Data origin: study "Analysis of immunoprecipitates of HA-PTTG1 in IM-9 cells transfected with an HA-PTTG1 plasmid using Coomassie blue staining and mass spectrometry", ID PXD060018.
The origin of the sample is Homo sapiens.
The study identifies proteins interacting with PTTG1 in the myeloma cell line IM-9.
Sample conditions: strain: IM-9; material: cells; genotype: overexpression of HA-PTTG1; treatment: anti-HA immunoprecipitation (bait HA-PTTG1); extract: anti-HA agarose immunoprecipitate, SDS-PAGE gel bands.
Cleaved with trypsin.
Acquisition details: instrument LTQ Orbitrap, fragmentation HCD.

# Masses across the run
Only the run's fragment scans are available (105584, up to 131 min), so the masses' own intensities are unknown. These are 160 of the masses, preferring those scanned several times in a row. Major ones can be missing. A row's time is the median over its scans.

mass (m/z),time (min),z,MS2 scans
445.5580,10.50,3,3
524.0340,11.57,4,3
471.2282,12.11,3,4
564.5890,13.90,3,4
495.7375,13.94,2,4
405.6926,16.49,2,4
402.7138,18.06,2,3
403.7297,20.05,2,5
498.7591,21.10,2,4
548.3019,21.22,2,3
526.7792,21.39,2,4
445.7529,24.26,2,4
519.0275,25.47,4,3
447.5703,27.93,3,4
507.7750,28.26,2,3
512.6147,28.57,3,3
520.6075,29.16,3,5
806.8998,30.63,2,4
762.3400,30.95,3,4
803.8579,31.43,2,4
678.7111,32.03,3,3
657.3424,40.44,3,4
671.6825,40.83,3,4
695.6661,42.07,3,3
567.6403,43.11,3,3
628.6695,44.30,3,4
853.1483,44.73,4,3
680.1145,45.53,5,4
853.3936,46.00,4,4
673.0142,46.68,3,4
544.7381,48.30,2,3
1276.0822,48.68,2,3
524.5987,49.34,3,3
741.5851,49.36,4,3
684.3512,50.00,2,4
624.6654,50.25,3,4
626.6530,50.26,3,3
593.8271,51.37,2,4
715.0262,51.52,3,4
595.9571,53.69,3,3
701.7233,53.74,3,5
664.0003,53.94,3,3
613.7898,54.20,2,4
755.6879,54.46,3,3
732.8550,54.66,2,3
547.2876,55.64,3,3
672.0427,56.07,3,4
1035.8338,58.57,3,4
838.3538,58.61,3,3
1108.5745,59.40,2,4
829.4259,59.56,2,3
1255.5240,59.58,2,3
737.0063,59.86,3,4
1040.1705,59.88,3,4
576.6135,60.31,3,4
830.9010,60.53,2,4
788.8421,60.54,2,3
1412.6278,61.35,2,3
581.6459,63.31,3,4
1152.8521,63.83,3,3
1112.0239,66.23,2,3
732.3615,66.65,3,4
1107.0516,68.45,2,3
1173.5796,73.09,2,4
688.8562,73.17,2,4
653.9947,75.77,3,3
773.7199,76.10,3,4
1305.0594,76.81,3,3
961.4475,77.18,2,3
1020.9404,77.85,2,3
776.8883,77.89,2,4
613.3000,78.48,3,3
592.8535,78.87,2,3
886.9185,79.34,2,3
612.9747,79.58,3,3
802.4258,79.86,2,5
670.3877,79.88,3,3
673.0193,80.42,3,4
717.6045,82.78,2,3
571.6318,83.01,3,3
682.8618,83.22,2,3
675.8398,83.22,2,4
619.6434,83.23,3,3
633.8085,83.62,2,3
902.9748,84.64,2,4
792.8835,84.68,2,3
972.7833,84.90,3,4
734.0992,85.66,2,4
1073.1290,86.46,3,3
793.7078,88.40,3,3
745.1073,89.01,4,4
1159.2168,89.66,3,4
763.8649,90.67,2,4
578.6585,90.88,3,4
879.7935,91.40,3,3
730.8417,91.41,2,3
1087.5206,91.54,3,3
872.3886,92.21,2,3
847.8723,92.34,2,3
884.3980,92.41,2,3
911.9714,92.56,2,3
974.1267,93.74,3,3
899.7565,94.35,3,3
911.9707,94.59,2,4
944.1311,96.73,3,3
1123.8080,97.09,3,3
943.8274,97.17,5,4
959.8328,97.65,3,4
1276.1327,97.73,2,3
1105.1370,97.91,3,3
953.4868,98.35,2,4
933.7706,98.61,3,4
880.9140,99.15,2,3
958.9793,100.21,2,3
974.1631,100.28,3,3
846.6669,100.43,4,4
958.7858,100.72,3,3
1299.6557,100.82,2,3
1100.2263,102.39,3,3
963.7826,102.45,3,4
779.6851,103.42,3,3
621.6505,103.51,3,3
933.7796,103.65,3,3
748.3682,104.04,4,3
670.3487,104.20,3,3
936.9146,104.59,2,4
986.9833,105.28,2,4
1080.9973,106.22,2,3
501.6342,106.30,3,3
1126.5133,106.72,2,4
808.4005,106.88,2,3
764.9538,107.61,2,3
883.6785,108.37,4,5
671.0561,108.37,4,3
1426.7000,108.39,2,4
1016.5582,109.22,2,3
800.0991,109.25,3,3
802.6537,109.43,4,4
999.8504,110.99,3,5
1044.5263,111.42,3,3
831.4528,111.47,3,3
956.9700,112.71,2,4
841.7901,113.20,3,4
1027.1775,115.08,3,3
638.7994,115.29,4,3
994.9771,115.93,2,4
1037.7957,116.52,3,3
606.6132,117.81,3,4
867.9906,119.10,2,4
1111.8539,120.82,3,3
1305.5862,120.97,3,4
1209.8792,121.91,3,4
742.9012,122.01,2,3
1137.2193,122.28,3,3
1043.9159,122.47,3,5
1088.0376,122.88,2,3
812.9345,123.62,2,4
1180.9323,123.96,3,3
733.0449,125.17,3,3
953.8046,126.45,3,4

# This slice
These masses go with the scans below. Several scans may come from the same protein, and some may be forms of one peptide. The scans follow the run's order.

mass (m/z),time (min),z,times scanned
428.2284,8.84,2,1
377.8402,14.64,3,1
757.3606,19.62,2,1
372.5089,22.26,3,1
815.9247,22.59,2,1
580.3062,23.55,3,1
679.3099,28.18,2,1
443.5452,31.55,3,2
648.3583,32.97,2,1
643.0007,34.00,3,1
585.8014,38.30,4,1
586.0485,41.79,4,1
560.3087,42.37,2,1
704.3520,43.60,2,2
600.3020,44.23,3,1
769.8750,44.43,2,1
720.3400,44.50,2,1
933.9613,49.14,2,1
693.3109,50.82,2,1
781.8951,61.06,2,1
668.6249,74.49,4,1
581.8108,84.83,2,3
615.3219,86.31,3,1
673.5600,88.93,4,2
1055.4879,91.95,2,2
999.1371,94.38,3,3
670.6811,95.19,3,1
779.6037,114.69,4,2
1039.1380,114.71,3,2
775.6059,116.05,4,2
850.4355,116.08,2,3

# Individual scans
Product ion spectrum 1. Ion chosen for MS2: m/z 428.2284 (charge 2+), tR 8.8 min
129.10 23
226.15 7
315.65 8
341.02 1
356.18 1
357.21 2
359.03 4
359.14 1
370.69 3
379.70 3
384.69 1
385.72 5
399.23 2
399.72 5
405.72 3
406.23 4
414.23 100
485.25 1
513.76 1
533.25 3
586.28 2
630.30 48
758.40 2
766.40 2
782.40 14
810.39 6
Ion assignments: {"533.25": "y4", "630.30": "y5 +P", "315.65": "y5(2+)", "758.40": "y6 +K", "379.70": "y6(2+)", "226.15": "b2 +PK", "370.69": "y6-H2O(2+)", "359.14": "int PC[Carbamidomethyl]T"}
Proposed sequence: PKPC[Carbamidomethyl]TPR
Confidence: 0.90
Source protein: DAZ-associated protein 1 (DAZAP1, Q96EP5)

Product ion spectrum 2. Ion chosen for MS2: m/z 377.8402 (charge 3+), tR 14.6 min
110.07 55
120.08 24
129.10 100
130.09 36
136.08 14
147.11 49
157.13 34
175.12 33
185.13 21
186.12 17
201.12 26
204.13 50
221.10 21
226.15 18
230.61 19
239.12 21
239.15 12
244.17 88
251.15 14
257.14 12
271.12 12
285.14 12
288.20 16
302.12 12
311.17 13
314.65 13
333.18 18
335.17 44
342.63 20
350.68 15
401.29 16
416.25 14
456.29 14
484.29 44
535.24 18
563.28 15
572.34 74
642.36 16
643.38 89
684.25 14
Ion assignments: {"147.11": "y1 +K", "204.13": "y2 +G", "335.17": "y3 +M", "563.28": "y5 +DI", "350.68": "y6(2+) +H", "684.25": "b5", "342.63": "b5(2+)", "129.10": "y1-H2O", "130.09": "y1-NH3", "186.12": "y2-H2O", "221.10": "b2-CH4SO", "110.07": "immonium H", "120.08": "immonium F"}
Proposed sequence: M[Oxidation]HFHDIMGK
Confidence: 0.95
Source protein: DAZ-associated protein 1 (DAZAP1, Q96EP5)

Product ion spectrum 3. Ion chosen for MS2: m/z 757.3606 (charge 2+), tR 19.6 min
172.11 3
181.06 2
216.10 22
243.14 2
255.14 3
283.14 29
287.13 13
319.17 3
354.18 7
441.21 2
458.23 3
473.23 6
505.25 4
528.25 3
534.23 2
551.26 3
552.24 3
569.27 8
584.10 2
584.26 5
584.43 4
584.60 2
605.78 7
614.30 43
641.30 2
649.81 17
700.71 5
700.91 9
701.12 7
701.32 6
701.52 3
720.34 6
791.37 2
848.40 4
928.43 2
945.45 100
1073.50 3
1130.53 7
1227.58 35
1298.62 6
Ion assignments: {"319.17": "y3 +GSR", "505.25": "y4 +W", "720.34": "y6 +SQ", "791.37": "y7 +A", "848.40": "y8 +G", "945.45": "y9 +P", "473.23": "y9(2+)", "1073.50": "y10 +Q", "1130.53": "y11 +G", "1227.58": "y12 +P", "614.30": "y12(2+)", "1298.62": "y13 +A", "649.81": "y13(2+)", "216.10": "b2 +SQ", "287.13": "b3 +A", "441.21": "b5 +PG", "569.27": "b6 +Q", "928.43": "y9-NH3", "528.25": "y10-H2O(2+)", "605.78": "y12-NH3(2+)", "641.30": "y13-NH3(2+)", "551.26": "b6-H2O", "552.24": "b6-NH3", "283.14": "int PGQ", "354.18": "int QAPG"}
Proposed sequence: SQAPGQPGASQWGSR
Confidence: 0.99
Source protein: DAZ-associated protein 1 (DAZAP1, Q96EP5)

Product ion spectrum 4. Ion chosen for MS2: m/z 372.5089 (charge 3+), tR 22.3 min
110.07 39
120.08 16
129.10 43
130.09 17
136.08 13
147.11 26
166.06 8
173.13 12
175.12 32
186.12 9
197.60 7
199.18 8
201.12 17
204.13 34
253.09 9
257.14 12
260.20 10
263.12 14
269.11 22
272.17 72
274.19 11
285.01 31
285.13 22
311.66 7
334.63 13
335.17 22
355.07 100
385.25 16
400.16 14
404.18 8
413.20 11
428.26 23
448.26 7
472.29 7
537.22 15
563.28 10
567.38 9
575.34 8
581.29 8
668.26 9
Against scan 2, the neutral mass is about 15.99 Da lighter. Recurring here: that scan's y1, y2, y3 and y5. Moved by the same mass, divided by the ion's charge: scan 2's b5 to 668.26, b5(2+) to 334.63.
Ion assignments: {"147.11": "y1 +K", "204.13": "y2 +G", "335.17": "y3 +M", "448.26": "y4 +I", "563.28": "y5 +D", "269.11": "b2 +MH", "668.26": "b5 +FHD", "334.63": "b5(2+)", "129.10": "y1-H2O", "130.09": "y1-NH3", "186.12": "y2-H2O", "400.16": "int FHD", "537.22": "int HFHD", "110.07": "immonium H", "120.08": "immonium F"}
Proposed sequence: MHFHDIMGK
Confidence: 0.99
Source protein: DAZ-associated protein 1 (DAZAP1, Q96EP5)

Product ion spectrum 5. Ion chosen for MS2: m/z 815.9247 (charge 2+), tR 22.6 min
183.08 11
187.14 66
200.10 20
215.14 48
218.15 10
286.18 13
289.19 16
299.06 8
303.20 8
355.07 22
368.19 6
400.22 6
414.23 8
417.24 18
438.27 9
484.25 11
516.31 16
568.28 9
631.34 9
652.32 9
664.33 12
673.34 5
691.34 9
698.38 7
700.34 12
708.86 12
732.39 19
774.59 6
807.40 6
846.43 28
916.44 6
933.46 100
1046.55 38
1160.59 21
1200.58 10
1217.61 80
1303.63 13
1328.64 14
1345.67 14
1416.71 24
Ion assignments: {"218.15": "y2 +AK", "289.19": "y3 +A", "417.24": "y4 +Q", "516.31": "y5 +V", "631.34": "y6 +D", "732.39": "y7 +T", "846.43": "y8 +N", "933.46": "y9 +S", "1046.55": "y10 +L", "1160.59": "y11 +N", "1217.61": "y12 +G", "1345.67": "y13 +Q", "673.34": "y13(2+)", "1416.71": "y14 +A", "708.86": "y14(2+)", "215.14": "b2 +TI", "286.18": "b3 +A", "414.23": "b4 +Q", "698.38": "b7 +GNL", "400.22": "y4-NH3", "916.44": "y9-NH3", "1200.58": "y12-NH3", "1328.64": "y13-NH3", "664.33": "y13-H2O(2+)", "700.34": "y14-NH3(2+)", "187.14": "a2", "200.10": "int AQ"}
Proposed sequence: TIAQGNLSNTDVQAAK
Confidence: 0.99
Source protein: Cytochrome b-c1 complex subunit 2, mitochondrial (UQCRC2, P22695)

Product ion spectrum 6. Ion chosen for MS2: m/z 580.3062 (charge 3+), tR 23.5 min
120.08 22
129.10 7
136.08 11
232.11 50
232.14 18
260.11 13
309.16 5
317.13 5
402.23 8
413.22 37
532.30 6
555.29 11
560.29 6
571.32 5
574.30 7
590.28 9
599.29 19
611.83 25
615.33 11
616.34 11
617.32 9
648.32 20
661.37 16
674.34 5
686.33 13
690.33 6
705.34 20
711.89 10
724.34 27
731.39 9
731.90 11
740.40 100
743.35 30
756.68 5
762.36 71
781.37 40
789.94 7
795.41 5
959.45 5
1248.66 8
Ion assignments: {"232.14": "y2 +GR", "795.41": "y7", "555.29": "y10(2+) +ASR", "611.83": "y11(2+) +L", "661.37": "y12(2+) +V", "711.89": "y13(2+) +T", "740.40": "y14(2+) +G", "789.94": "y15(2+) +V", "260.11": "b2 +C[Carbamidomethyl]V", "317.13": "b3 +G", "731.39": "y14-H2O(2+)", "232.11": "a2", "574.30": "precursor-H2O(3+)", "731.90": "y14-H2O(2+) 13C"}
Proposed sequence: C[Carbamidomethyl]VGTVLASRPHTLDGR
Confidence: 0.99
Source protein: DAZ-associated protein 1 (DAZAP1, Q96EP5)

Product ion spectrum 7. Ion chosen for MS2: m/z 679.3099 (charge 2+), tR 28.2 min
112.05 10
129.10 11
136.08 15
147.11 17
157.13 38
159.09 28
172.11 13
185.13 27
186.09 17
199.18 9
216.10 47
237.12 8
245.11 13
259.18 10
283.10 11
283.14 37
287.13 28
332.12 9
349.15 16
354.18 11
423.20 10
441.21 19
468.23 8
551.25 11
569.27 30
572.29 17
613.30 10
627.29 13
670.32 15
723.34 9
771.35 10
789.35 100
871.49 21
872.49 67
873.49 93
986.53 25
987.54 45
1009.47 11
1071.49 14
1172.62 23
Compared with scan 3, the neutral mass is about 156.10 Da lighter. Shared peaks include scan 3's b2, b3, b5 and b6. Shifted by that mass: scan 3's y4 to 349.15 (y3 here), y9 to 789.35 (y8 here), y12 to 1071.49 (y11 here).
Ion assignments: {"349.15": "y3 +WGS", "789.35": "y8", "1071.49": "y11 +PGQ", "216.10": "b2 +SQ", "287.13": "b3 +A", "441.21": "b5 +PG", "569.27": "b6 +Q", "723.34": "b8 +PG", "1009.47": "b11 +ASQ", "771.35": "y8-H2O", "423.20": "b5-H2O", "551.25": "b6-H2O", "283.14": "int PGQ", "354.18": "int QAPG", "627.29": "int PGASQW", "159.09": "immonium W"}
Proposed sequence: SQAPGQPGASQWGS
Confidence: 0.90
Source protein: DAZ-associated protein 1 (DAZAP1, Q96EP5)

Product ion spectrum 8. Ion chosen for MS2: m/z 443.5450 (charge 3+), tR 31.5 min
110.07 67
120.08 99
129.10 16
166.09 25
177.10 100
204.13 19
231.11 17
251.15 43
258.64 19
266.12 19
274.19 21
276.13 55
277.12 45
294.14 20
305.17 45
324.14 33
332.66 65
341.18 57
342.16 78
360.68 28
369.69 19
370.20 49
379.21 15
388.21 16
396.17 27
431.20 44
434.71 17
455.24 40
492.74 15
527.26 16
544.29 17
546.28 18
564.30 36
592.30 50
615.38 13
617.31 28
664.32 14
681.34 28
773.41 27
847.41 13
Ion assignments: {"204.13": "y2 +GK", "847.41": "y7", "492.74": "y8(2+) +H", "129.10": "y1-H2O", "110.07": "immonium H", "120.08": "immonium F"}
Proposed sequence: VNMHFHDIMGK
Confidence: 0.50
Source protein: DAZ-associated protein 1 (DAZAP1, Q96EP5), if the peptide is right

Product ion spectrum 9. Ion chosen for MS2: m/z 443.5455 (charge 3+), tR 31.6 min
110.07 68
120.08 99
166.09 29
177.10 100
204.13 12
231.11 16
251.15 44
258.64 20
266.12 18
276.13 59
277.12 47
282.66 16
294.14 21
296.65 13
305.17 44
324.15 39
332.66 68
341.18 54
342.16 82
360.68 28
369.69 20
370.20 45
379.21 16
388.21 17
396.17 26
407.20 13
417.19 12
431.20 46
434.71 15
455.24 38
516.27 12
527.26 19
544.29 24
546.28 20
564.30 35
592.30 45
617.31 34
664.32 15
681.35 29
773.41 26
Ion assignments: none made
Proposed sequence: not identified

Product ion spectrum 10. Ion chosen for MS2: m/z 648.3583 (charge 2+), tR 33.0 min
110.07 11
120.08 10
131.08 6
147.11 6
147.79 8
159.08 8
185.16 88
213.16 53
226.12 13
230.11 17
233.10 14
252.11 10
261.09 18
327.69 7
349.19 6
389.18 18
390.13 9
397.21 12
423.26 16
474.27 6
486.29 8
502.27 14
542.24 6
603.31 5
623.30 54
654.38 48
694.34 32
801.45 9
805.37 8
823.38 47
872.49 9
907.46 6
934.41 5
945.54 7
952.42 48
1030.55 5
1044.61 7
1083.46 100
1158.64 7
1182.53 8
Ion assignments: {"945.54": "y8", "1044.61": "y9 +V", "1158.64": "y10 +N", "252.11": "b2 +HN", "110.07": "immonium H"}
Proposed sequence: HNVQTLDIISR
Confidence: 0.50
Source protein: Amidophosphoribosyltransferase (PPAT, Q06203), if the peptide is right

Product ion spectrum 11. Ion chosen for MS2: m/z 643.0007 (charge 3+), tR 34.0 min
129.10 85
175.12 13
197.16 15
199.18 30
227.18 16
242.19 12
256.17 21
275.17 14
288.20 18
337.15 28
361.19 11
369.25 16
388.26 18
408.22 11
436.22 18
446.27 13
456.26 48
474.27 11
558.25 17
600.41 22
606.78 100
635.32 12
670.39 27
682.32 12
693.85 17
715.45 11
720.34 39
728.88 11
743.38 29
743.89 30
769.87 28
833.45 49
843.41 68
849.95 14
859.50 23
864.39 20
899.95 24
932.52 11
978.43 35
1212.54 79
Ion assignments: {"175.12": "y1 +R", "288.20": "y2 +L", "864.39": "y7", "978.43": "y8 +N", "558.25": "y9(2+) +H", "1212.54": "y10 +P", "606.78": "y10(2+)", "720.34": "y13(2+) +GGI", "769.87": "y14(2+) +V", "843.41": "y15(2+) +F", "899.95": "y16(2+) +I", "242.19": "b2 +KI", "715.45": "b7", "361.19": "int FVGG"}
Proposed sequence: KIFVGGIPHNC[Carbamidomethyl]GETELR
Confidence: 0.99
Source protein: DAZ-associated protein 1 (DAZAP1, Q96EP5)

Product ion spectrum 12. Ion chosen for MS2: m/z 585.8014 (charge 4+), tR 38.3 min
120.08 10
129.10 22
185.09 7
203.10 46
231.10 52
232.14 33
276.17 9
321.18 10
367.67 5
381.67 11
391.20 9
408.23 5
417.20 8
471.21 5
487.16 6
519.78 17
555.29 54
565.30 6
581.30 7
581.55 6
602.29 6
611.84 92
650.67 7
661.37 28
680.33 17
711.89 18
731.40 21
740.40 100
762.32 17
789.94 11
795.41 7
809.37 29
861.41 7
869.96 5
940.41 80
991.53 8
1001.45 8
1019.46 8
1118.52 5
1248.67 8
Against scan 6, the neutral mass is about 601.28 Da heavier. The peaks in common include scan 6's y2, y7, y10(2+), y11(2+), y12(2+), y13(2+), y14(2+) and y15(2+).
Ion assignments: {"232.14": "y2 +GR", "795.41": "y7", "519.78": "y9(2+) +SR", "555.29": "y10(2+) +A", "611.84": "y11(2+) +L", "408.23": "y11(3+)", "661.37": "y12(2+) +V", "711.89": "y13(2+) +T", "740.40": "y14(2+) +G", "789.94": "y15(2+) +V", "869.96": "y16(2+) +C[Carbamidomethyl]", "650.67": "y18(3+) +PN", "276.17": "b2 +FK", "391.20": "b3 +D", "602.29": "b5 +PN", "762.32": "b6 +C[Carbamidomethyl]", "381.67": "b6(2+)", "1019.46": "b9 +VGT", "1118.52": "b10 +V", "731.40": "y14-H2O(2+)", "1001.45": "b9-H2O", "581.30": "precursor-H2O(4+)", "581.55": "precursor-NH3(4+)", "120.08": "immonium F"}
Proposed sequence: FKDPNC[Carbamidomethyl]VGTVLASRPHTLDGR
Confidence: 0.99
Source protein: DAZ-associated protein 1 (DAZAP1, Q96EP5)
Probable second peptide in the scan: TEMEDLMSSK/2 at m/z 585.75, with b2 231.10, y3 321.18, y5 565.30, y6 680.33, y7 809.37, y8 940.41

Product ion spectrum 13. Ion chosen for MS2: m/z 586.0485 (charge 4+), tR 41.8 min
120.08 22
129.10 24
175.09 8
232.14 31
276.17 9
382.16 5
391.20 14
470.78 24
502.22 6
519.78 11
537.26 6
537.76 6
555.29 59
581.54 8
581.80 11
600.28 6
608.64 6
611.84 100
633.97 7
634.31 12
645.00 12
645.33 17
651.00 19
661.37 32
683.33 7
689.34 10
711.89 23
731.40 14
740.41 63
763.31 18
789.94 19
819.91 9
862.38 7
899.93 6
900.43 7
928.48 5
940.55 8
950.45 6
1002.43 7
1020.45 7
Against scan 12, the neutral mass is about 0.99 Da heavier. Recurring here: that scan's y2, y9(2+), y10(2+), y11(2+), y12(2+), y13(2+), y14(2+) and y15(2+). Shifted by that mass, divided by the ion's charge: that scan's b6 to 763.31, b6(2+) to 382.16, b9 to 1020.45, y18(3+) to 651.00.
Ion assignments: {"232.14": "y2 +GR", "519.78": "y9(2+)", "555.29": "y10(2+) +A", "611.84": "y11(2+) +L", "661.37": "y12(2+) +V", "711.89": "y13(2+) +T", "740.41": "y14(2+) +G", "789.94": "y15(2+) +V", "651.00": "y18(3+) +PN[Deamidated]C[Carbamidomethyl]", "689.34": "y19(3+) +D", "276.17": "b2 +FK", "391.20": "b3 +D", "763.31": "b6 +PN[Deamidated]C[Carbamidomethyl]", "382.16": "b6(2+)", "862.38": "b7 +V", "1020.45": "b9 +GT", "731.40": "y14-H2O(2+)", "1002.43": "b9-H2O", "581.54": "precursor-H2O(4+)", "120.08": "immonium F", "581.80": "precursor-H2O(4+) 13C"}
Proposed sequence: FKDPN[Deamidated]C[Carbamidomethyl]VGTVLASRPHTLDGR
Confidence: 0.95
Source protein: DAZ-associated protein 1 (DAZAP1, Q96EP5)

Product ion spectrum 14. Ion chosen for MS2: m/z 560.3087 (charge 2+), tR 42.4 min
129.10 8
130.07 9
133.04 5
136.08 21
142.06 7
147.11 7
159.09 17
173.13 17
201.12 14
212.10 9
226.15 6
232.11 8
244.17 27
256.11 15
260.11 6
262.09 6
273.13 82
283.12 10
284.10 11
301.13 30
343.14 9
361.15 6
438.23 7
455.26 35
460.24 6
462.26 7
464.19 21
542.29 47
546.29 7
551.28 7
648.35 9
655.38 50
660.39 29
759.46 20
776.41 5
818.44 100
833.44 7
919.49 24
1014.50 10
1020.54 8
Ion assignments: {"147.11": "y1 +K", "462.26": "y4 +DIS", "660.39": "y6 +VV", "759.46": "y7 +V", "919.49": "y8 +C[Carbamidomethyl]", "1020.54": "y9 +T", "201.12": "b2 +VT", "361.15": "b3 +C[Carbamidomethyl]", "129.10": "y1-H2O", "343.14": "b3-H2O", "173.13": "a2", "133.04": "immonium C(cam)"}
Proposed sequence: VTC[Carbamidomethyl]VVVDISK
Confidence: 0.99

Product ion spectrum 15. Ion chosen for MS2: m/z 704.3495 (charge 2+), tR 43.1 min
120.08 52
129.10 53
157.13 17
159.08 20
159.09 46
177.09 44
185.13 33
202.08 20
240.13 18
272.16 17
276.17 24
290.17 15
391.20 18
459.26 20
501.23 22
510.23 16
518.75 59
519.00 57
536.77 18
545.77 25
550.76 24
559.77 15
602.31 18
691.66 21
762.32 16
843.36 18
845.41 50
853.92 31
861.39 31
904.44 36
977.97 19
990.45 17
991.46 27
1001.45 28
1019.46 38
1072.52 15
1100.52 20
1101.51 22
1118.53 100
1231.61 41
Against scan 12, the neutral mass is about 932.49 Da lighter. Recurring here: scan 12's b2, b3, b6, b9 and b10.
Ion assignments: {"177.09": "y2 +AS", "290.17": "y3 +L", "276.17": "b2 +FK", "391.20": "b3 +D", "762.32": "b6 +PNC[Carbamidomethyl]", "861.39": "b7 +V", "1019.46": "b9 +GT", "510.23": "b9(2+)", "1118.53": "b10 +V", "559.77": "b10(2+)", "1231.61": "b11 +L", "159.08": "y2-H2O", "272.16": "y3-H2O", "1001.45": "b9-H2O", "501.23": "b9-H2O(2+)", "1100.52": "b10-H2O", "1101.51": "b10-NH3", "550.76": "b10-H2O(2+)", "991.46": "a9", "157.13": "int LA-CO", "185.13": "int LA", "120.08": "immonium F"}
Proposed sequence: FKDPNC[Carbamidomethyl]VGTVLAS
Confidence: 0.99
Source protein: DAZ-associated protein 1 (DAZAP1, Q96EP5)

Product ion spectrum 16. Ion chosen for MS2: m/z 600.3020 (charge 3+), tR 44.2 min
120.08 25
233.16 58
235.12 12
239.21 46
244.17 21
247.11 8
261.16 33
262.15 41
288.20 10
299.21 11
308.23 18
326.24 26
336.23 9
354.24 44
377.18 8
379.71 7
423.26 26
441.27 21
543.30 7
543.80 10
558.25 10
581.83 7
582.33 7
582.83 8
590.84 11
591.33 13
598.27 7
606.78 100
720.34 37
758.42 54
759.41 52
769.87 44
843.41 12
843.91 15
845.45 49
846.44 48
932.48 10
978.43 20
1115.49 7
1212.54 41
Against scan 11, the neutral mass is about 128.10 Da lighter. The peaks in common include scan 11's y2, y8, y9(2+), y10, y10(2+), y13(2+), y14(2+) and y15(2+).
Ion assignments: {"288.20": "y2 +LR", "978.43": "y8", "1115.49": "y9 +H", "558.25": "y9(2+)", "1212.54": "y10 +P", "606.78": "y10(2+)", "720.34": "y13(2+) +GGI", "769.87": "y14(2+) +V", "843.41": "y15(2+) +F", "261.16": "b2 +IF", "233.16": "a2", "235.12": "int PH", "120.08": "immonium F", "843.91": "y15(2+) 13C"}
Proposed sequence: IFVGGIPHNC[Carbamidomethyl]GETELR
Confidence: 0.90
Source protein: DAZ-associated protein 1 (DAZAP1, Q96EP5)

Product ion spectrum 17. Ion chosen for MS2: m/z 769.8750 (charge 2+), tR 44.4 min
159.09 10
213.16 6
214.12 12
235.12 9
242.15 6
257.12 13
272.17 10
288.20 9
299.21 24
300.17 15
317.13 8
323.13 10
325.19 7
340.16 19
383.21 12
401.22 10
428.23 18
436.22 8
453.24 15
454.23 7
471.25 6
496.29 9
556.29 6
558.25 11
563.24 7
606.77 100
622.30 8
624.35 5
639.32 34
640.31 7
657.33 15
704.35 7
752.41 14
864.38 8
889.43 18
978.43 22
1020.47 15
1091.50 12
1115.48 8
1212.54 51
Compared with scan 16, the neutral mass is about 260.15 Da lighter. Recurring here: scan 16's y2, y8, y9, y9(2+), y10 and y10(2+).
Ion assignments: {"288.20": "y2 +LR", "704.35": "y6", "864.38": "y7 +C[Carbamidomethyl]", "978.43": "y8 +N", "1115.48": "y9 +H", "558.25": "y9(2+)", "1212.54": "y10 +P", "606.77": "y10(2+)", "214.12": "b3 +VGG", "325.19": "int GGIP"}
Proposed sequence: VGGIPHNC[Carbamidomethyl]GETELR
Confidence: 0.99
Source protein: DAZ-associated protein 1 (DAZAP1, Q96EP5)

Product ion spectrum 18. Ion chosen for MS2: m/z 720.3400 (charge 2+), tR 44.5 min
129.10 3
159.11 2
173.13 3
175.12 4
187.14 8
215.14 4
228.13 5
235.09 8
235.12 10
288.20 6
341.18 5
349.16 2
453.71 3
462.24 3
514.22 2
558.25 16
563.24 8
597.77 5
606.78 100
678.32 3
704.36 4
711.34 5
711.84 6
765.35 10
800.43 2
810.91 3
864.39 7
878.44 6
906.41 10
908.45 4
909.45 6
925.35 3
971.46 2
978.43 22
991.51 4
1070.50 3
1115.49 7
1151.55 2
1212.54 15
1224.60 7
Compared with scan 17, this peptide measures about 99.07 Da lighter. The peaks in common include that scan's y2, y6, y7, y8, y9, y9(2+), y10 and y10(2+).
Ion assignments: {"175.12": "y1 +R", "288.20": "y2 +L", "704.36": "y6", "864.39": "y7 +C[Carbamidomethyl]", "978.43": "y8 +N", "1115.49": "y9 +H", "558.25": "y9(2+)", "1212.54": "y10 +P", "606.78": "y10(2+)", "228.13": "b3 +GGI", "462.24": "b5 +PH", "597.77": "y10-H2O(2+)", "235.12": "int PH", "349.16": "int PHN"}
Proposed sequence: GGIPHNC[Carbamidomethyl]GETELR
Confidence: 0.99
Source protein: DAZ-associated protein 1 (DAZAP1, Q96EP5)

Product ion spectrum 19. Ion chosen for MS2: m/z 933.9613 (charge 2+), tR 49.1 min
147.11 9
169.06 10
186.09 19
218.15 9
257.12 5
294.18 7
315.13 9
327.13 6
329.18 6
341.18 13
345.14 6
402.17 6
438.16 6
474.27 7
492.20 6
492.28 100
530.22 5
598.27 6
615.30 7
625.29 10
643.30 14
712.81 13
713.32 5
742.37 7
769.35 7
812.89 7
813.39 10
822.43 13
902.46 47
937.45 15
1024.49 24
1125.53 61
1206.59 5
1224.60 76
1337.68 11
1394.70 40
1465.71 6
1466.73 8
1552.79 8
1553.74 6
Ion assignments: {"147.11": "y1 +K", "294.18": "y2 +F", "492.28": "y4 +PT", "822.43": "y8", "937.45": "y9 +D", "1024.49": "y10 +S", "1125.53": "y11 +T", "1224.60": "y12 +V", "1337.68": "y13 +I", "1394.70": "y14 +G", "1552.79": "y16 +SA", "186.09": "b2 +GQ", "315.13": "b3 +E", "402.17": "b4 +S", "530.22": "b6 +AG", "643.30": "b7 +I", "742.37": "b8 +V", "474.27": "y4-H2O", "1206.59": "y12-H2O", "169.06": "b2-NH3", "625.29": "b7-H2O", "615.30": "a7", "327.13": "int QES-H2O", "329.18": "int SAGI", "345.14": "int QES"}
Proposed sequence: GQESAGIVTSDGSSVPTFK
Confidence: 0.99
Source protein: Amidophosphoribosyltransferase (PPAT, Q06203)

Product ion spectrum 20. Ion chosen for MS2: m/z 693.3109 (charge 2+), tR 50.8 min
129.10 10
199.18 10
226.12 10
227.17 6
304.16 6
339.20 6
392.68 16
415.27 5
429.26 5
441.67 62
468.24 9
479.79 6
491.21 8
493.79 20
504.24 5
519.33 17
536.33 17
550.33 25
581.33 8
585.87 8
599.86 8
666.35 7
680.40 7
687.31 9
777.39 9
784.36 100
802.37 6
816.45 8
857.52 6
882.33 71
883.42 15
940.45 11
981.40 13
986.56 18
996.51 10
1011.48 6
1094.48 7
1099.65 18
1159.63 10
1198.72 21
Ion assignments: {"777.39": "y6", "940.45": "y7 +Y", "1011.48": "y8 +A"}
Proposed sequence: ENMAYTVEC[Carbamidomethyl]LR
Confidence: 0.60
Source protein: Cytochrome b-c1 complex subunit 2, mitochondrial (UQCRC2, P22695), if the peptide is right

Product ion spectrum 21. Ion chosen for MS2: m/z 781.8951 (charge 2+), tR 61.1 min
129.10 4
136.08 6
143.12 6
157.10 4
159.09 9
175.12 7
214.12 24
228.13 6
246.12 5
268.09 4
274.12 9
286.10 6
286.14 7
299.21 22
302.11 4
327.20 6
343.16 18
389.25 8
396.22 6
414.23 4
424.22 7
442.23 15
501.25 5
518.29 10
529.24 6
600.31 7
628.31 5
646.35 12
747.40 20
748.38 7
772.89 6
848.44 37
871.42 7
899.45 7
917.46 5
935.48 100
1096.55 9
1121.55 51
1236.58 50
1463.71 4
Ion assignments: {"175.12": "y1 +R", "389.25": "y3 +TL", "518.29": "y4 +E", "646.35": "y5 +Q", "747.40": "y6 +T", "848.44": "y7 +T", "935.48": "y8 +S", "1121.55": "y9 +W", "1236.58": "y10 +D", "1463.71": "y13 +GGL", "157.10": "b2 +VG", "214.12": "b3 +G", "327.20": "b4 +L", "442.23": "b5 +D", "628.31": "b6 +W", "917.46": "y8-H2O", "424.22": "b5-H2O", "129.10": "a2", "299.21": "a4", "414.23": "a5", "600.31": "a6", "772.89": "precursor-H2O(2+)", "228.13": "int GGL", "246.12": "int WS-CO", "274.12": "int WS", "286.14": "int GLD", "302.11": "int DW", "343.16": "int GGLD", "159.09": "immonium W"}
Proposed sequence: VGGLDWSTTQETLR
Confidence: 0.99
Source protein: DAZ-associated protein 1 (DAZAP1, Q96EP5)

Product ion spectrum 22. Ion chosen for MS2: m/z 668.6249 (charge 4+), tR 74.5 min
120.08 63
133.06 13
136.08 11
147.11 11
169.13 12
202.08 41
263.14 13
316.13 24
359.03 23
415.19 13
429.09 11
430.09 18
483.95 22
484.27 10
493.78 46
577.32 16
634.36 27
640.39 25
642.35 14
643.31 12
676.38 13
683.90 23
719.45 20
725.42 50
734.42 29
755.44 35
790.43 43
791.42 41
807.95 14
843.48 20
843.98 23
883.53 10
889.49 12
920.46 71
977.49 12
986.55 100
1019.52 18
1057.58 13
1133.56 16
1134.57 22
Ion assignments: {"147.11": "y1 +K", "577.32": "y5", "676.38": "y6 +V", "790.43": "y7 +N", "986.55": "y9 +PV", "493.78": "y9(2+)", "1057.58": "y10 +A", "642.35": "b6", "755.44": "b7 +L", "883.53": "b8 +K", "634.36": "b12(2+)", "683.90": "b13(2+) +V", "734.42": "b14(2+) +T", "807.95": "b15(2+) +F", "843.48": "b16(2+) +A", "120.08": "b2-NH3(2+)", "263.14": "b5-H2O(2+)", "725.42": "b14-H2O(2+)", "843.98": "b16(2+) 13C"}
Proposed sequence: RVETGVLKPGMVVTFAPVNVTTEVK
Confidence: 0.99
Source protein: Elongation factor 1-alpha 1 (EEF1A1, P68104) (or a close relative)

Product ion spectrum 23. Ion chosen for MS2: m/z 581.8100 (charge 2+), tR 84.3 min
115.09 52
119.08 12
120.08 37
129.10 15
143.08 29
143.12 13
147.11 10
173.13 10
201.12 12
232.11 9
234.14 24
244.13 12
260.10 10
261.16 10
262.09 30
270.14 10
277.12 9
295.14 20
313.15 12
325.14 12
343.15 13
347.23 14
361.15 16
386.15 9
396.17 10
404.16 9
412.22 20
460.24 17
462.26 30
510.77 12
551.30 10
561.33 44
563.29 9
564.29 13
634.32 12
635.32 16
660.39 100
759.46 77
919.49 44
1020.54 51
Relative to scan 14, this peptide measures about 43.00 Da heavier. Recurring here: scan 14's y1, y4, y6, y7, y8 and y9. Moved by the same mass: scan 14's b2 to 244.13, b3 to 404.16.
Ion assignments: {"147.11": "y1 +K", "234.14": "y2 +S", "347.23": "y3 +I", "462.26": "y4 +D", "561.33": "y5 +V", "660.39": "y6 +V", "759.46": "y7 +V", "919.49": "y8 +C[Carbamidomethyl]", "1020.54": "y9 +T", "510.77": "y9(2+)", "143.08": "b1 +[Carbamyl]-V", "244.13": "b2 +T", "404.16": "b3 +C[Carbamidomethyl]", "129.10": "y1-H2O", "386.15": "b3-H2O", "115.09": "a1", "173.13": "int IS-CO", "201.12": "int IS", "232.11": "int C[Carbamidomethyl]V-CO", "260.10": "int C[Carbamidomethyl]V", "262.09": "int TC[Carbamidomethyl]", "361.15": "int TC[Carbamidomethyl]V"}
Proposed sequence: [Carbamyl]-VTC[Carbamidomethyl]VVVDISK
Confidence: 0.75

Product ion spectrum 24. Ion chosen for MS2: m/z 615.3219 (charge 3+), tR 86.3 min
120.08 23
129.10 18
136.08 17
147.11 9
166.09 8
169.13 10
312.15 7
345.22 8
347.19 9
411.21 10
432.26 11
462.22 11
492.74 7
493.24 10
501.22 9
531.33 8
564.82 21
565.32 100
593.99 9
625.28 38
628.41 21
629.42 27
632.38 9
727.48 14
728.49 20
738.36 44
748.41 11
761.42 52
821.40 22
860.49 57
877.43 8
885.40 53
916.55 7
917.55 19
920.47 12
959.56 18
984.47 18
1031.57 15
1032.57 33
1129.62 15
Ion assignments: {"147.11": "y1 +K", "347.19": "y3 +AE", "462.22": "y4 +D", "625.28": "y5 +Y", "738.36": "y6 +I", "885.40": "y7 +M[Oxidation]", "984.47": "y8 +V", "492.74": "y8(2+)", "432.26": "b4", "531.33": "b5 +V", "632.38": "b6 +T", "761.42": "b7 +E", "860.49": "b8 +V", "959.56": "b9 +V", "129.10": "y1-H2O", "821.40": "y7-CH4SO", "920.47": "y8-CH4SO", "593.99": "precursor-CH4SO(3+)", "120.08": "immonium F", "136.08": "immonium Y"}
Proposed sequence: KFGVVTEVVM[Oxidation]IYDAEK
Confidence: 0.99
Source protein: DAZ-associated protein 1 (DAZAP1, Q96EP5)
Probable second peptide in the scan: VPDGMVGLIIGR/2 at m/z 613.85, with b3 312.15, y3 345.22, y6 628.41, y7 727.48

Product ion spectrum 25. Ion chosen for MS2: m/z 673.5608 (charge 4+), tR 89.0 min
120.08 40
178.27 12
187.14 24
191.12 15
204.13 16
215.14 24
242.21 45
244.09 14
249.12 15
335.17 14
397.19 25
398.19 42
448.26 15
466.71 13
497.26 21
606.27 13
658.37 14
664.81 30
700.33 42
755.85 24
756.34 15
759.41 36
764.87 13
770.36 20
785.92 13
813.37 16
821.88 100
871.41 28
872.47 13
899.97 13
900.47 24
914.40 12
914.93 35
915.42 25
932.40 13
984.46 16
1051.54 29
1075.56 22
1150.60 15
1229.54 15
Relative to scan 4, the neutral mass is about 1575.71 Da heavier. Recurring here: that scan's y2, y3 and y4.
Ion assignments: {"204.13": "y2 +GK", "335.17": "y3 +M", "448.26": "y4 +I", "700.33": "y6 +HD", "984.46": "y8 +HF", "1229.54": "y10 +NM", "664.81": "y11(2+) +V", "821.88": "y14(2+) +DQA", "871.41": "y15(2+) +V", "914.93": "y16(2+) +S", "215.14": "b2 +IT", "606.27": "b5 +FED", "755.85": "y13-NH3(2+)", "813.37": "y14-NH3(2+)", "932.40": "b8-H2O", "914.40": "b16-NH3(2+)", "187.14": "a2", "244.09": "int DQ", "249.12": "int TF", "120.08": "immonium F"}
Proposed sequence: ITFEDEQSVDQAVNMHFHDIMGK
Confidence: 0.99
Source protein: DAZ-associated protein 1 (DAZAP1, Q96EP5)

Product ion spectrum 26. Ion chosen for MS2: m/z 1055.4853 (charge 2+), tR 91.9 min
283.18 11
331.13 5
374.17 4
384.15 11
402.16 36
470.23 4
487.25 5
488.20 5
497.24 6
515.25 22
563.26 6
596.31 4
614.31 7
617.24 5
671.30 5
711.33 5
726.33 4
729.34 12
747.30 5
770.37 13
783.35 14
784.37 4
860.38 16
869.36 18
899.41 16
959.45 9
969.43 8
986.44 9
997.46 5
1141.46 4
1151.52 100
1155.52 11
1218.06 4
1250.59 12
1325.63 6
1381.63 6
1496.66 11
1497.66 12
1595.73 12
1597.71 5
Ion assignments: {"869.36": "y7", "1151.52": "y10 +PGK", "1250.59": "y11 +V", "1381.63": "y12 +M", "1496.66": "y13 +D", "1595.73": "y14 +V", "331.13": "b4", "402.16": "b5 +A", "515.25": "b6 +I", "614.31": "b7 +V", "729.34": "b8 +D", "860.38": "b9 +M", "959.45": "b10 +V", "384.15": "b5-H2O", "497.24": "b6-H2O", "596.31": "b7-H2O", "711.33": "b8-H2O", "374.17": "a5", "487.25": "a6", "283.18": "int PGK", "488.20": "int PMC[Carbamidomethyl]V", "617.24": "int PMC[Carbamidomethyl]VE", "671.30": "int PGKPMC[Carbamidomethyl]", "1497.66": "y13 13C"}
Proposed sequence: SGDAAIVDMVPGKPMC[Carbamidomethyl]VESF
Confidence: 0.90
Source protein: Elongation factor 1-alpha 1 (EEF1A1, P68104) (or a close relative)

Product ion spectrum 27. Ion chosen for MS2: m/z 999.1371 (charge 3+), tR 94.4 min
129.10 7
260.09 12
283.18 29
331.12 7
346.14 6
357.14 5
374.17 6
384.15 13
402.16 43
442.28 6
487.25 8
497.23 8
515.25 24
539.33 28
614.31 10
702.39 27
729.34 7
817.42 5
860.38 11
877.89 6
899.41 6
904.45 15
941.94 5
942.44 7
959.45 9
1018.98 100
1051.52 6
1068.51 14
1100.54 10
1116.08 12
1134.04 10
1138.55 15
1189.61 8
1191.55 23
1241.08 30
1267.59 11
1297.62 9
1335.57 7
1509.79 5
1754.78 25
Compared with scan 26, the neutral mass is about 885.43 Da heavier. Shared peaks include that scan's b4, b5, b6, b7, b8, b9 and b10. Shifted by that mass: that scan's y7 to 1754.78 (y15 here).
Ion assignments: {"442.28": "y4", "539.33": "y5 +P", "702.39": "y6 +Y", "817.42": "y7 +D", "904.45": "y8 +S", "1051.52": "y9 +F", "1138.55": "y10 +S", "1267.59": "y11 +E", "1754.78": "y15", "877.89": "y15(2+)", "941.94": "y16(2+) +K", "1018.98": "y18(2+) +PG", "1068.51": "y19(2+) +V", "1134.04": "y20(2+) +M", "1191.55": "y21(2+) +D", "1241.08": "y22(2+) +V", "1297.62": "y23(2+) +I", "260.09": "b3 +SGD", "331.12": "b4 +A", "402.16": "b5 +A", "515.25": "b6 +I", "614.31": "b7 +V", "729.34": "b8 +D", "860.38": "b9 +M", "959.45": "b10 +V", "384.15": "b5-H2O", "497.23": "b6-H2O", "374.17": "a5", "487.25": "a6", "283.18": "int PGK", "346.14": "int VDM", "942.44": "y16(2+) 13C"}
Proposed sequence: SGDAAIVDMVPGKPMC[Carbamidomethyl]VESFSDYPPLGR
Confidence: 0.99
Source protein: Elongation factor 1-alpha 1 (EEF1A1, P68104) (or a close relative)

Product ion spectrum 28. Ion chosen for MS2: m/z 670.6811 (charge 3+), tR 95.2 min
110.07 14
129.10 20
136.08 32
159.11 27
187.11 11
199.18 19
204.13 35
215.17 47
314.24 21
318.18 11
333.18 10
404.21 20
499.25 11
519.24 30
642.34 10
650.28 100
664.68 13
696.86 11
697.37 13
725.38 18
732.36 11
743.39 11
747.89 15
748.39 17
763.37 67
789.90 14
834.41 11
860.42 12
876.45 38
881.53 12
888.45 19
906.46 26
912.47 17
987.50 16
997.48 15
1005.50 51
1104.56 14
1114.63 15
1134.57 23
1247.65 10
Ion assignments: {"204.13": "y2 +GK", "318.18": "y3 +N", "732.36": "y6 +DWL", "860.42": "y7 +Q", "997.48": "y8 +H", "499.25": "y8(2+)", "834.41": "y14(2+)", "129.10": "y1-H2O", "187.11": "y2-NH3", "110.07": "immonium H"}
Proposed sequence: RSVSELPIMHQDWLNGK
Confidence: 0.90
Probable second peptide in the scan: EKVGEVTYVELLMDAEGK/3 at m/z 670.67, with y3 333.18, y4 404.21, y5 519.24, b6 642.34, y6 650.28, b7 743.39, y7 763.37, y8 876.45, b8 906.46, y10 1104.56, b10 1134.57, b11 1247.65

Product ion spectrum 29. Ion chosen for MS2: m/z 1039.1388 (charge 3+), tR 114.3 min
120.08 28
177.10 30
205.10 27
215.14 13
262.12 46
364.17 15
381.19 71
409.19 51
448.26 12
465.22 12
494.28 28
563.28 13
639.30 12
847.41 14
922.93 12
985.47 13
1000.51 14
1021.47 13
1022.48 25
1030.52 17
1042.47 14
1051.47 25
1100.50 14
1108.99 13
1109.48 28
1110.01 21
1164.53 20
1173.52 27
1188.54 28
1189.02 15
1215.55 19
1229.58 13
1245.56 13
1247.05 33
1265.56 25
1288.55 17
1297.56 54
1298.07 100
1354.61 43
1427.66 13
Ion assignments: {"448.26": "y4", "563.28": "y5 +D", "847.41": "y7 +FH", "1245.56": "y10 +NM[Oxidation]H", "922.93": "y16(2+)", "1051.47": "y18(2+) +EQ", "1108.99": "y19(2+) +D", "1173.52": "y20(2+) +E", "1247.05": "y21(2+) +F", "1297.56": "y22(2+) +T", "1427.66": "y24(2+) +FI", "205.10": "b2 +GF", "262.12": "b3 +G", "409.19": "b4 +F", "1042.47": "y18-H2O(2+)", "1288.55": "y22-H2O(2+)", "177.10": "a2", "381.19": "a4", "215.14": "int IT", "120.08": "immonium F", "1298.07": "y22(2+) 13C"}
Proposed sequence: GFGFITFEDEQSVDQAVNM[Oxidation]HFHDIMGK
Confidence: 0.99
Source protein: DAZ-associated protein 1 (DAZAP1, Q96EP5)

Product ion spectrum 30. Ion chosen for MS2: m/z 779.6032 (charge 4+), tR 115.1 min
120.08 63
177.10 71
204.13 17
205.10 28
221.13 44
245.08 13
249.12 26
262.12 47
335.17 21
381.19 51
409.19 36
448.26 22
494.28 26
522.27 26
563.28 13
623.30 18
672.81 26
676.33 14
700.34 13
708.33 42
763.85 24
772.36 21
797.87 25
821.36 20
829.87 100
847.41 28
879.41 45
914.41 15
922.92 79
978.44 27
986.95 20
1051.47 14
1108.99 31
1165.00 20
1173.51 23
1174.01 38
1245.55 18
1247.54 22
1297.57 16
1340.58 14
The same neutral mass as scan 29, at another charge. Recurring here: that scan's y5, y7, y10, y16(2+), y18(2+), y19(2+), y20(2+) and y22(2+).
Ion assignments: {"204.13": "y2 +GK", "335.17": "y3 +M", "448.26": "y4 +I", "563.28": "y5 +D", "700.34": "y6 +H", "847.41": "y7 +F", "1245.55": "y10 +NM[Oxidation]H", "672.81": "y11(2+) +V", "708.33": "y12(2+) +A", "772.36": "y13(2+) +Q", "829.87": "y14(2+) +D", "879.41": "y15(2+) +V", "922.92": "y16(2+) +S", "986.95": "y17(2+) +Q", "1051.47": "y18(2+) +E", "1108.99": "y19(2+) +D", "1173.51": "y20(2+) +E", "1297.57": "y22(2+) +TF", "205.10": "b2 +GF", "262.12": "b3 +G", "409.19": "b4 +F", "522.27": "b5 +I", "676.33": "y12-CH4SO(2+)", "763.85": "y13-NH3(2+)", "797.87": "y14-CH4SO(2+)", "821.36": "y14-NH3(2+)", "914.41": "y16-NH3(2+)", "978.44": "y17-NH3(2+)", "1165.00": "y20-NH3(2+)", "1340.58": "b12-H2O", "177.10": "a2", "381.19": "a4", "494.28": "a5", "221.13": "int TF-CO", "245.08": "int ED", "249.12": "int TF", "120.08": "immonium F", "1174.01": "y20(2+) 13C"}
Proposed sequence: GFGFITFEDEQSVDQAVNM[Oxidation]HFHDIMGK
Confidence: 0.99
Source protein: DAZ-associated protein 1 (DAZAP1, Q96EP5)

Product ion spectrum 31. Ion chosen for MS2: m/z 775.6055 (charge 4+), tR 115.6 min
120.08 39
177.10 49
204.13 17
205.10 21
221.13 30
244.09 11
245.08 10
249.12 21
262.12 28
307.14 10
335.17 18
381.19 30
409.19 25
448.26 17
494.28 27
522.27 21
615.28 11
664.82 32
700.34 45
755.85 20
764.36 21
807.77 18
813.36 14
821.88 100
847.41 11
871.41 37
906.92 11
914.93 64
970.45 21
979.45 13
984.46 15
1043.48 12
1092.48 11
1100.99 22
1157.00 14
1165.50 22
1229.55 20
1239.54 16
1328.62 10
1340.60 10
Compared with scan 30, the neutral mass is about 15.99 Da lighter. The peaks in common include scan 30's b3, b4, b5, y2, y3, y4, y6 and y7. Shifted by that mass, divided by the ion's charge: that scan's y10 to 1229.55, y11(2+) to 664.82, y13(2+) to 764.36, y14(2+) to 821.88, y15(2+) to 871.41.
Ion assignments: {"204.13": "y2 +GK", "335.17": "y3 +M", "448.26": "y4 +I", "700.34": "y6 +HD", "847.41": "y7 +F", "984.46": "y8 +H", "1229.55": "y10 +NM", "615.28": "y10(2+)", "1328.62": "y11 +V", "664.82": "y11(2+)", "764.36": "y13(2+) +QA", "821.88": "y14(2+) +D", "871.41": "y15(2+) +V", "914.93": "y16(2+) +S", "1043.48": "y18(2+) +EQ", "1100.99": "y19(2+) +D", "1165.50": "y20(2+) +E", "205.10": "b2 +GF", "262.12": "b3 +G", "409.19": "b4 +F", "522.27": "b5 +I", "755.85": "y13-NH3(2+)", "813.36": "y14-NH3(2+)", "970.45": "y17-NH3(2+)", "1092.48": "y19-NH3(2+)", "1157.00": "y20-NH3(2+)", "177.10": "a2", "381.19": "a4", "494.28": "a5", "221.13": "int TF-CO", "244.09": "int DQ", "245.08": "int ED", "249.12": "int TF", "120.08": "immonium F"}
Proposed sequence: GFGFITFEDEQSVDQAVNMHFHDIMGK
Confidence: 0.99
Source protein: DAZ-associated protein 1 (DAZAP1, Q96EP5)

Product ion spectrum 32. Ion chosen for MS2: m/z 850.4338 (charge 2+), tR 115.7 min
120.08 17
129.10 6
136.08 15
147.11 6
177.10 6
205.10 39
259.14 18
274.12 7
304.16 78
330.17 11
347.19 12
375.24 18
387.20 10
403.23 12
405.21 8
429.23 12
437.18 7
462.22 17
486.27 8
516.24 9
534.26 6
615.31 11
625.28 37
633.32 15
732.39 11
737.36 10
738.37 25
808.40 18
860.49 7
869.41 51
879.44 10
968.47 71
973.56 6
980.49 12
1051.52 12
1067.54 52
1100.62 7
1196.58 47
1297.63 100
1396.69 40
Against scan 24, this peptide measures about 144.09 Da lighter. Shared peaks include that scan's y1, y3, y4, y5 and y6.
Ion assignments: {"147.11": "y1 +K", "347.19": "y3 +AE", "462.22": "y4 +D", "625.28": "y5 +Y", "738.37": "y6 +I", "869.41": "y7 +M", "968.47": "y8 +V", "1067.54": "y9 +V", "1196.58": "y10 +E", "1297.63": "y11 +T", "1396.69": "y12 +V", "205.10": "b2 +FG", "304.16": "b3 +V", "403.23": "b4 +V", "633.32": "b6 +TE", "732.39": "b7 +V", "129.10": "y1-H2O", "330.17": "y3-NH3", "486.27": "b5-H2O", "615.31": "b6-H2O", "177.10": "a2", "375.24": "a4", "429.23": "int VVTE", "120.08": "immonium F", "136.08": "immonium Y"}
Proposed sequence: FGVVTEVVMIYDAEK
Confidence: 0.99
Source protein: DAZ-associated protein 1 (DAZAP1, Q96EP5)
Probable second peptide in the scan: LC[Carbamidomethyl]YVALDFEQEMATAASSSSLEK/3 at m/z 850.73, with b2 274.12, b3 437.18, y7 737.36, y8 808.40, y9 879.44, y10 980.49, y11 1051.52

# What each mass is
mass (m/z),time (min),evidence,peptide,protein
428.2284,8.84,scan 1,PKPC[Carbamidomethyl]TPR,DAZAP1
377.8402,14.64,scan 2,M[Oxidation]HFHDIMGK,DAZAP1
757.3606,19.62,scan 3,SQAPGQPGASQWGSR,DAZAP1
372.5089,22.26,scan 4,MHFHDIMGK,DAZAP1
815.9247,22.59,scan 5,TIAQGNLSNTDVQAAK,UQCRC2
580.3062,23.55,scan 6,C[Carbamidomethyl]VGTVLASRPHTLDGR,DAZAP1
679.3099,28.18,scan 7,SQAPGQPGASQWGS,DAZAP1
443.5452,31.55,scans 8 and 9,VNMHFHDIMGK (uncertain),"DAZAP1, if the peptide is right"
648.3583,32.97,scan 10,HNVQTLDIISR (only a guess),"PPAT, if the peptide is right"
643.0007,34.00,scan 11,KIFVGGIPHNC[Carbamidomethyl]GETELR,DAZAP1
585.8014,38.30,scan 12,FKDPNC[Carbamidomethyl]VGTVLASRPHTLDGR,DAZAP1
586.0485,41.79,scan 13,FKDPN[Deamidated]C[Carbamidomethyl]VGTVLASRPHTLDGR,DAZAP1
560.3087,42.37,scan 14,VTC[Carbamidomethyl]VVVDISK,-
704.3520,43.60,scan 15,FKDPNC[Carbamidomethyl]VGTVLAS,DAZAP1
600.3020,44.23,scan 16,IFVGGIPHNC[Carbamidomethyl]GETELR,DAZAP1
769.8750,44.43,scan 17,VGGIPHNC[Carbamidomethyl]GETELR,DAZAP1
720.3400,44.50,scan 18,GGIPHNC[Carbamidomethyl]GETELR,DAZAP1
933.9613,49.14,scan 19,GQESAGIVTSDGSSVPTFK,PPAT
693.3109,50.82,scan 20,ENMAYTVEC[Carbamidomethyl]LR (uncertain),"UQCRC2, if the peptide is right"
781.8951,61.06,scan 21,VGGLDWSTTQETLR,DAZAP1
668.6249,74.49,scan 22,RVETGVLKPGMVVTFAPVNVTTEVK,EEF1A1 (or a close relative)
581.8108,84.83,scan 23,[Carbamyl]-VTC[Carbamidomethyl]VVVDISK (uncertain),-
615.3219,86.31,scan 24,KFGVVTEVVM[Oxidation]IYDAEK,DAZAP1
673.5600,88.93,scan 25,ITFEDEQSVDQAVNMHFHDIMGK,DAZAP1
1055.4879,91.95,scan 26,SGDAAIVDMVPGKPMC[Carbamidomethyl]VESF,EEF1A1 (or a close relative)
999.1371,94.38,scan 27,SGDAAIVDMVPGKPMC[Carbamidomethyl]VESFSDYPPLGR,EEF1A1 (or a close relative)
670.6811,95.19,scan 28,RSVSELPIMHQDWLNGK,-
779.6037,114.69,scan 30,GFGFITFEDEQSVDQAVNM[Oxidation]HFHDIMGK,DAZAP1
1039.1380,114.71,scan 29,GFGFITFEDEQSVDQAVNM[Oxidation]HFHDIMGK,DAZAP1
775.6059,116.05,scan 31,GFGFITFEDEQSVDQAVNMHFHDIMGK,DAZAP1
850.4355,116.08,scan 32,FGVVTEVVMIYDAEK,DAZAP1

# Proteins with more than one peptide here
- Scans 1, 2, 3, 4, 6, 7, 11, 12, 13, 15, 16, 17, 18, 21, 24, 25, 29, 30, 31 and 32: 16 peptides of DAZ-associated protein 1 (DAZAP1, Q96EP5). These scans cover residues 14-27, 58-78, 82-88, 114-130, 135-150, 155-181 and 195-209 of its 407 residues. Scan 8 may belong here too.
- Scans 22, 26 and 27: 3 peptides of Elongation factor 1-alpha 1 (EEF1A1, P68104). These scans cover residues 266-290 and 396-423 of its 462 residues. Each could also come from a close relative.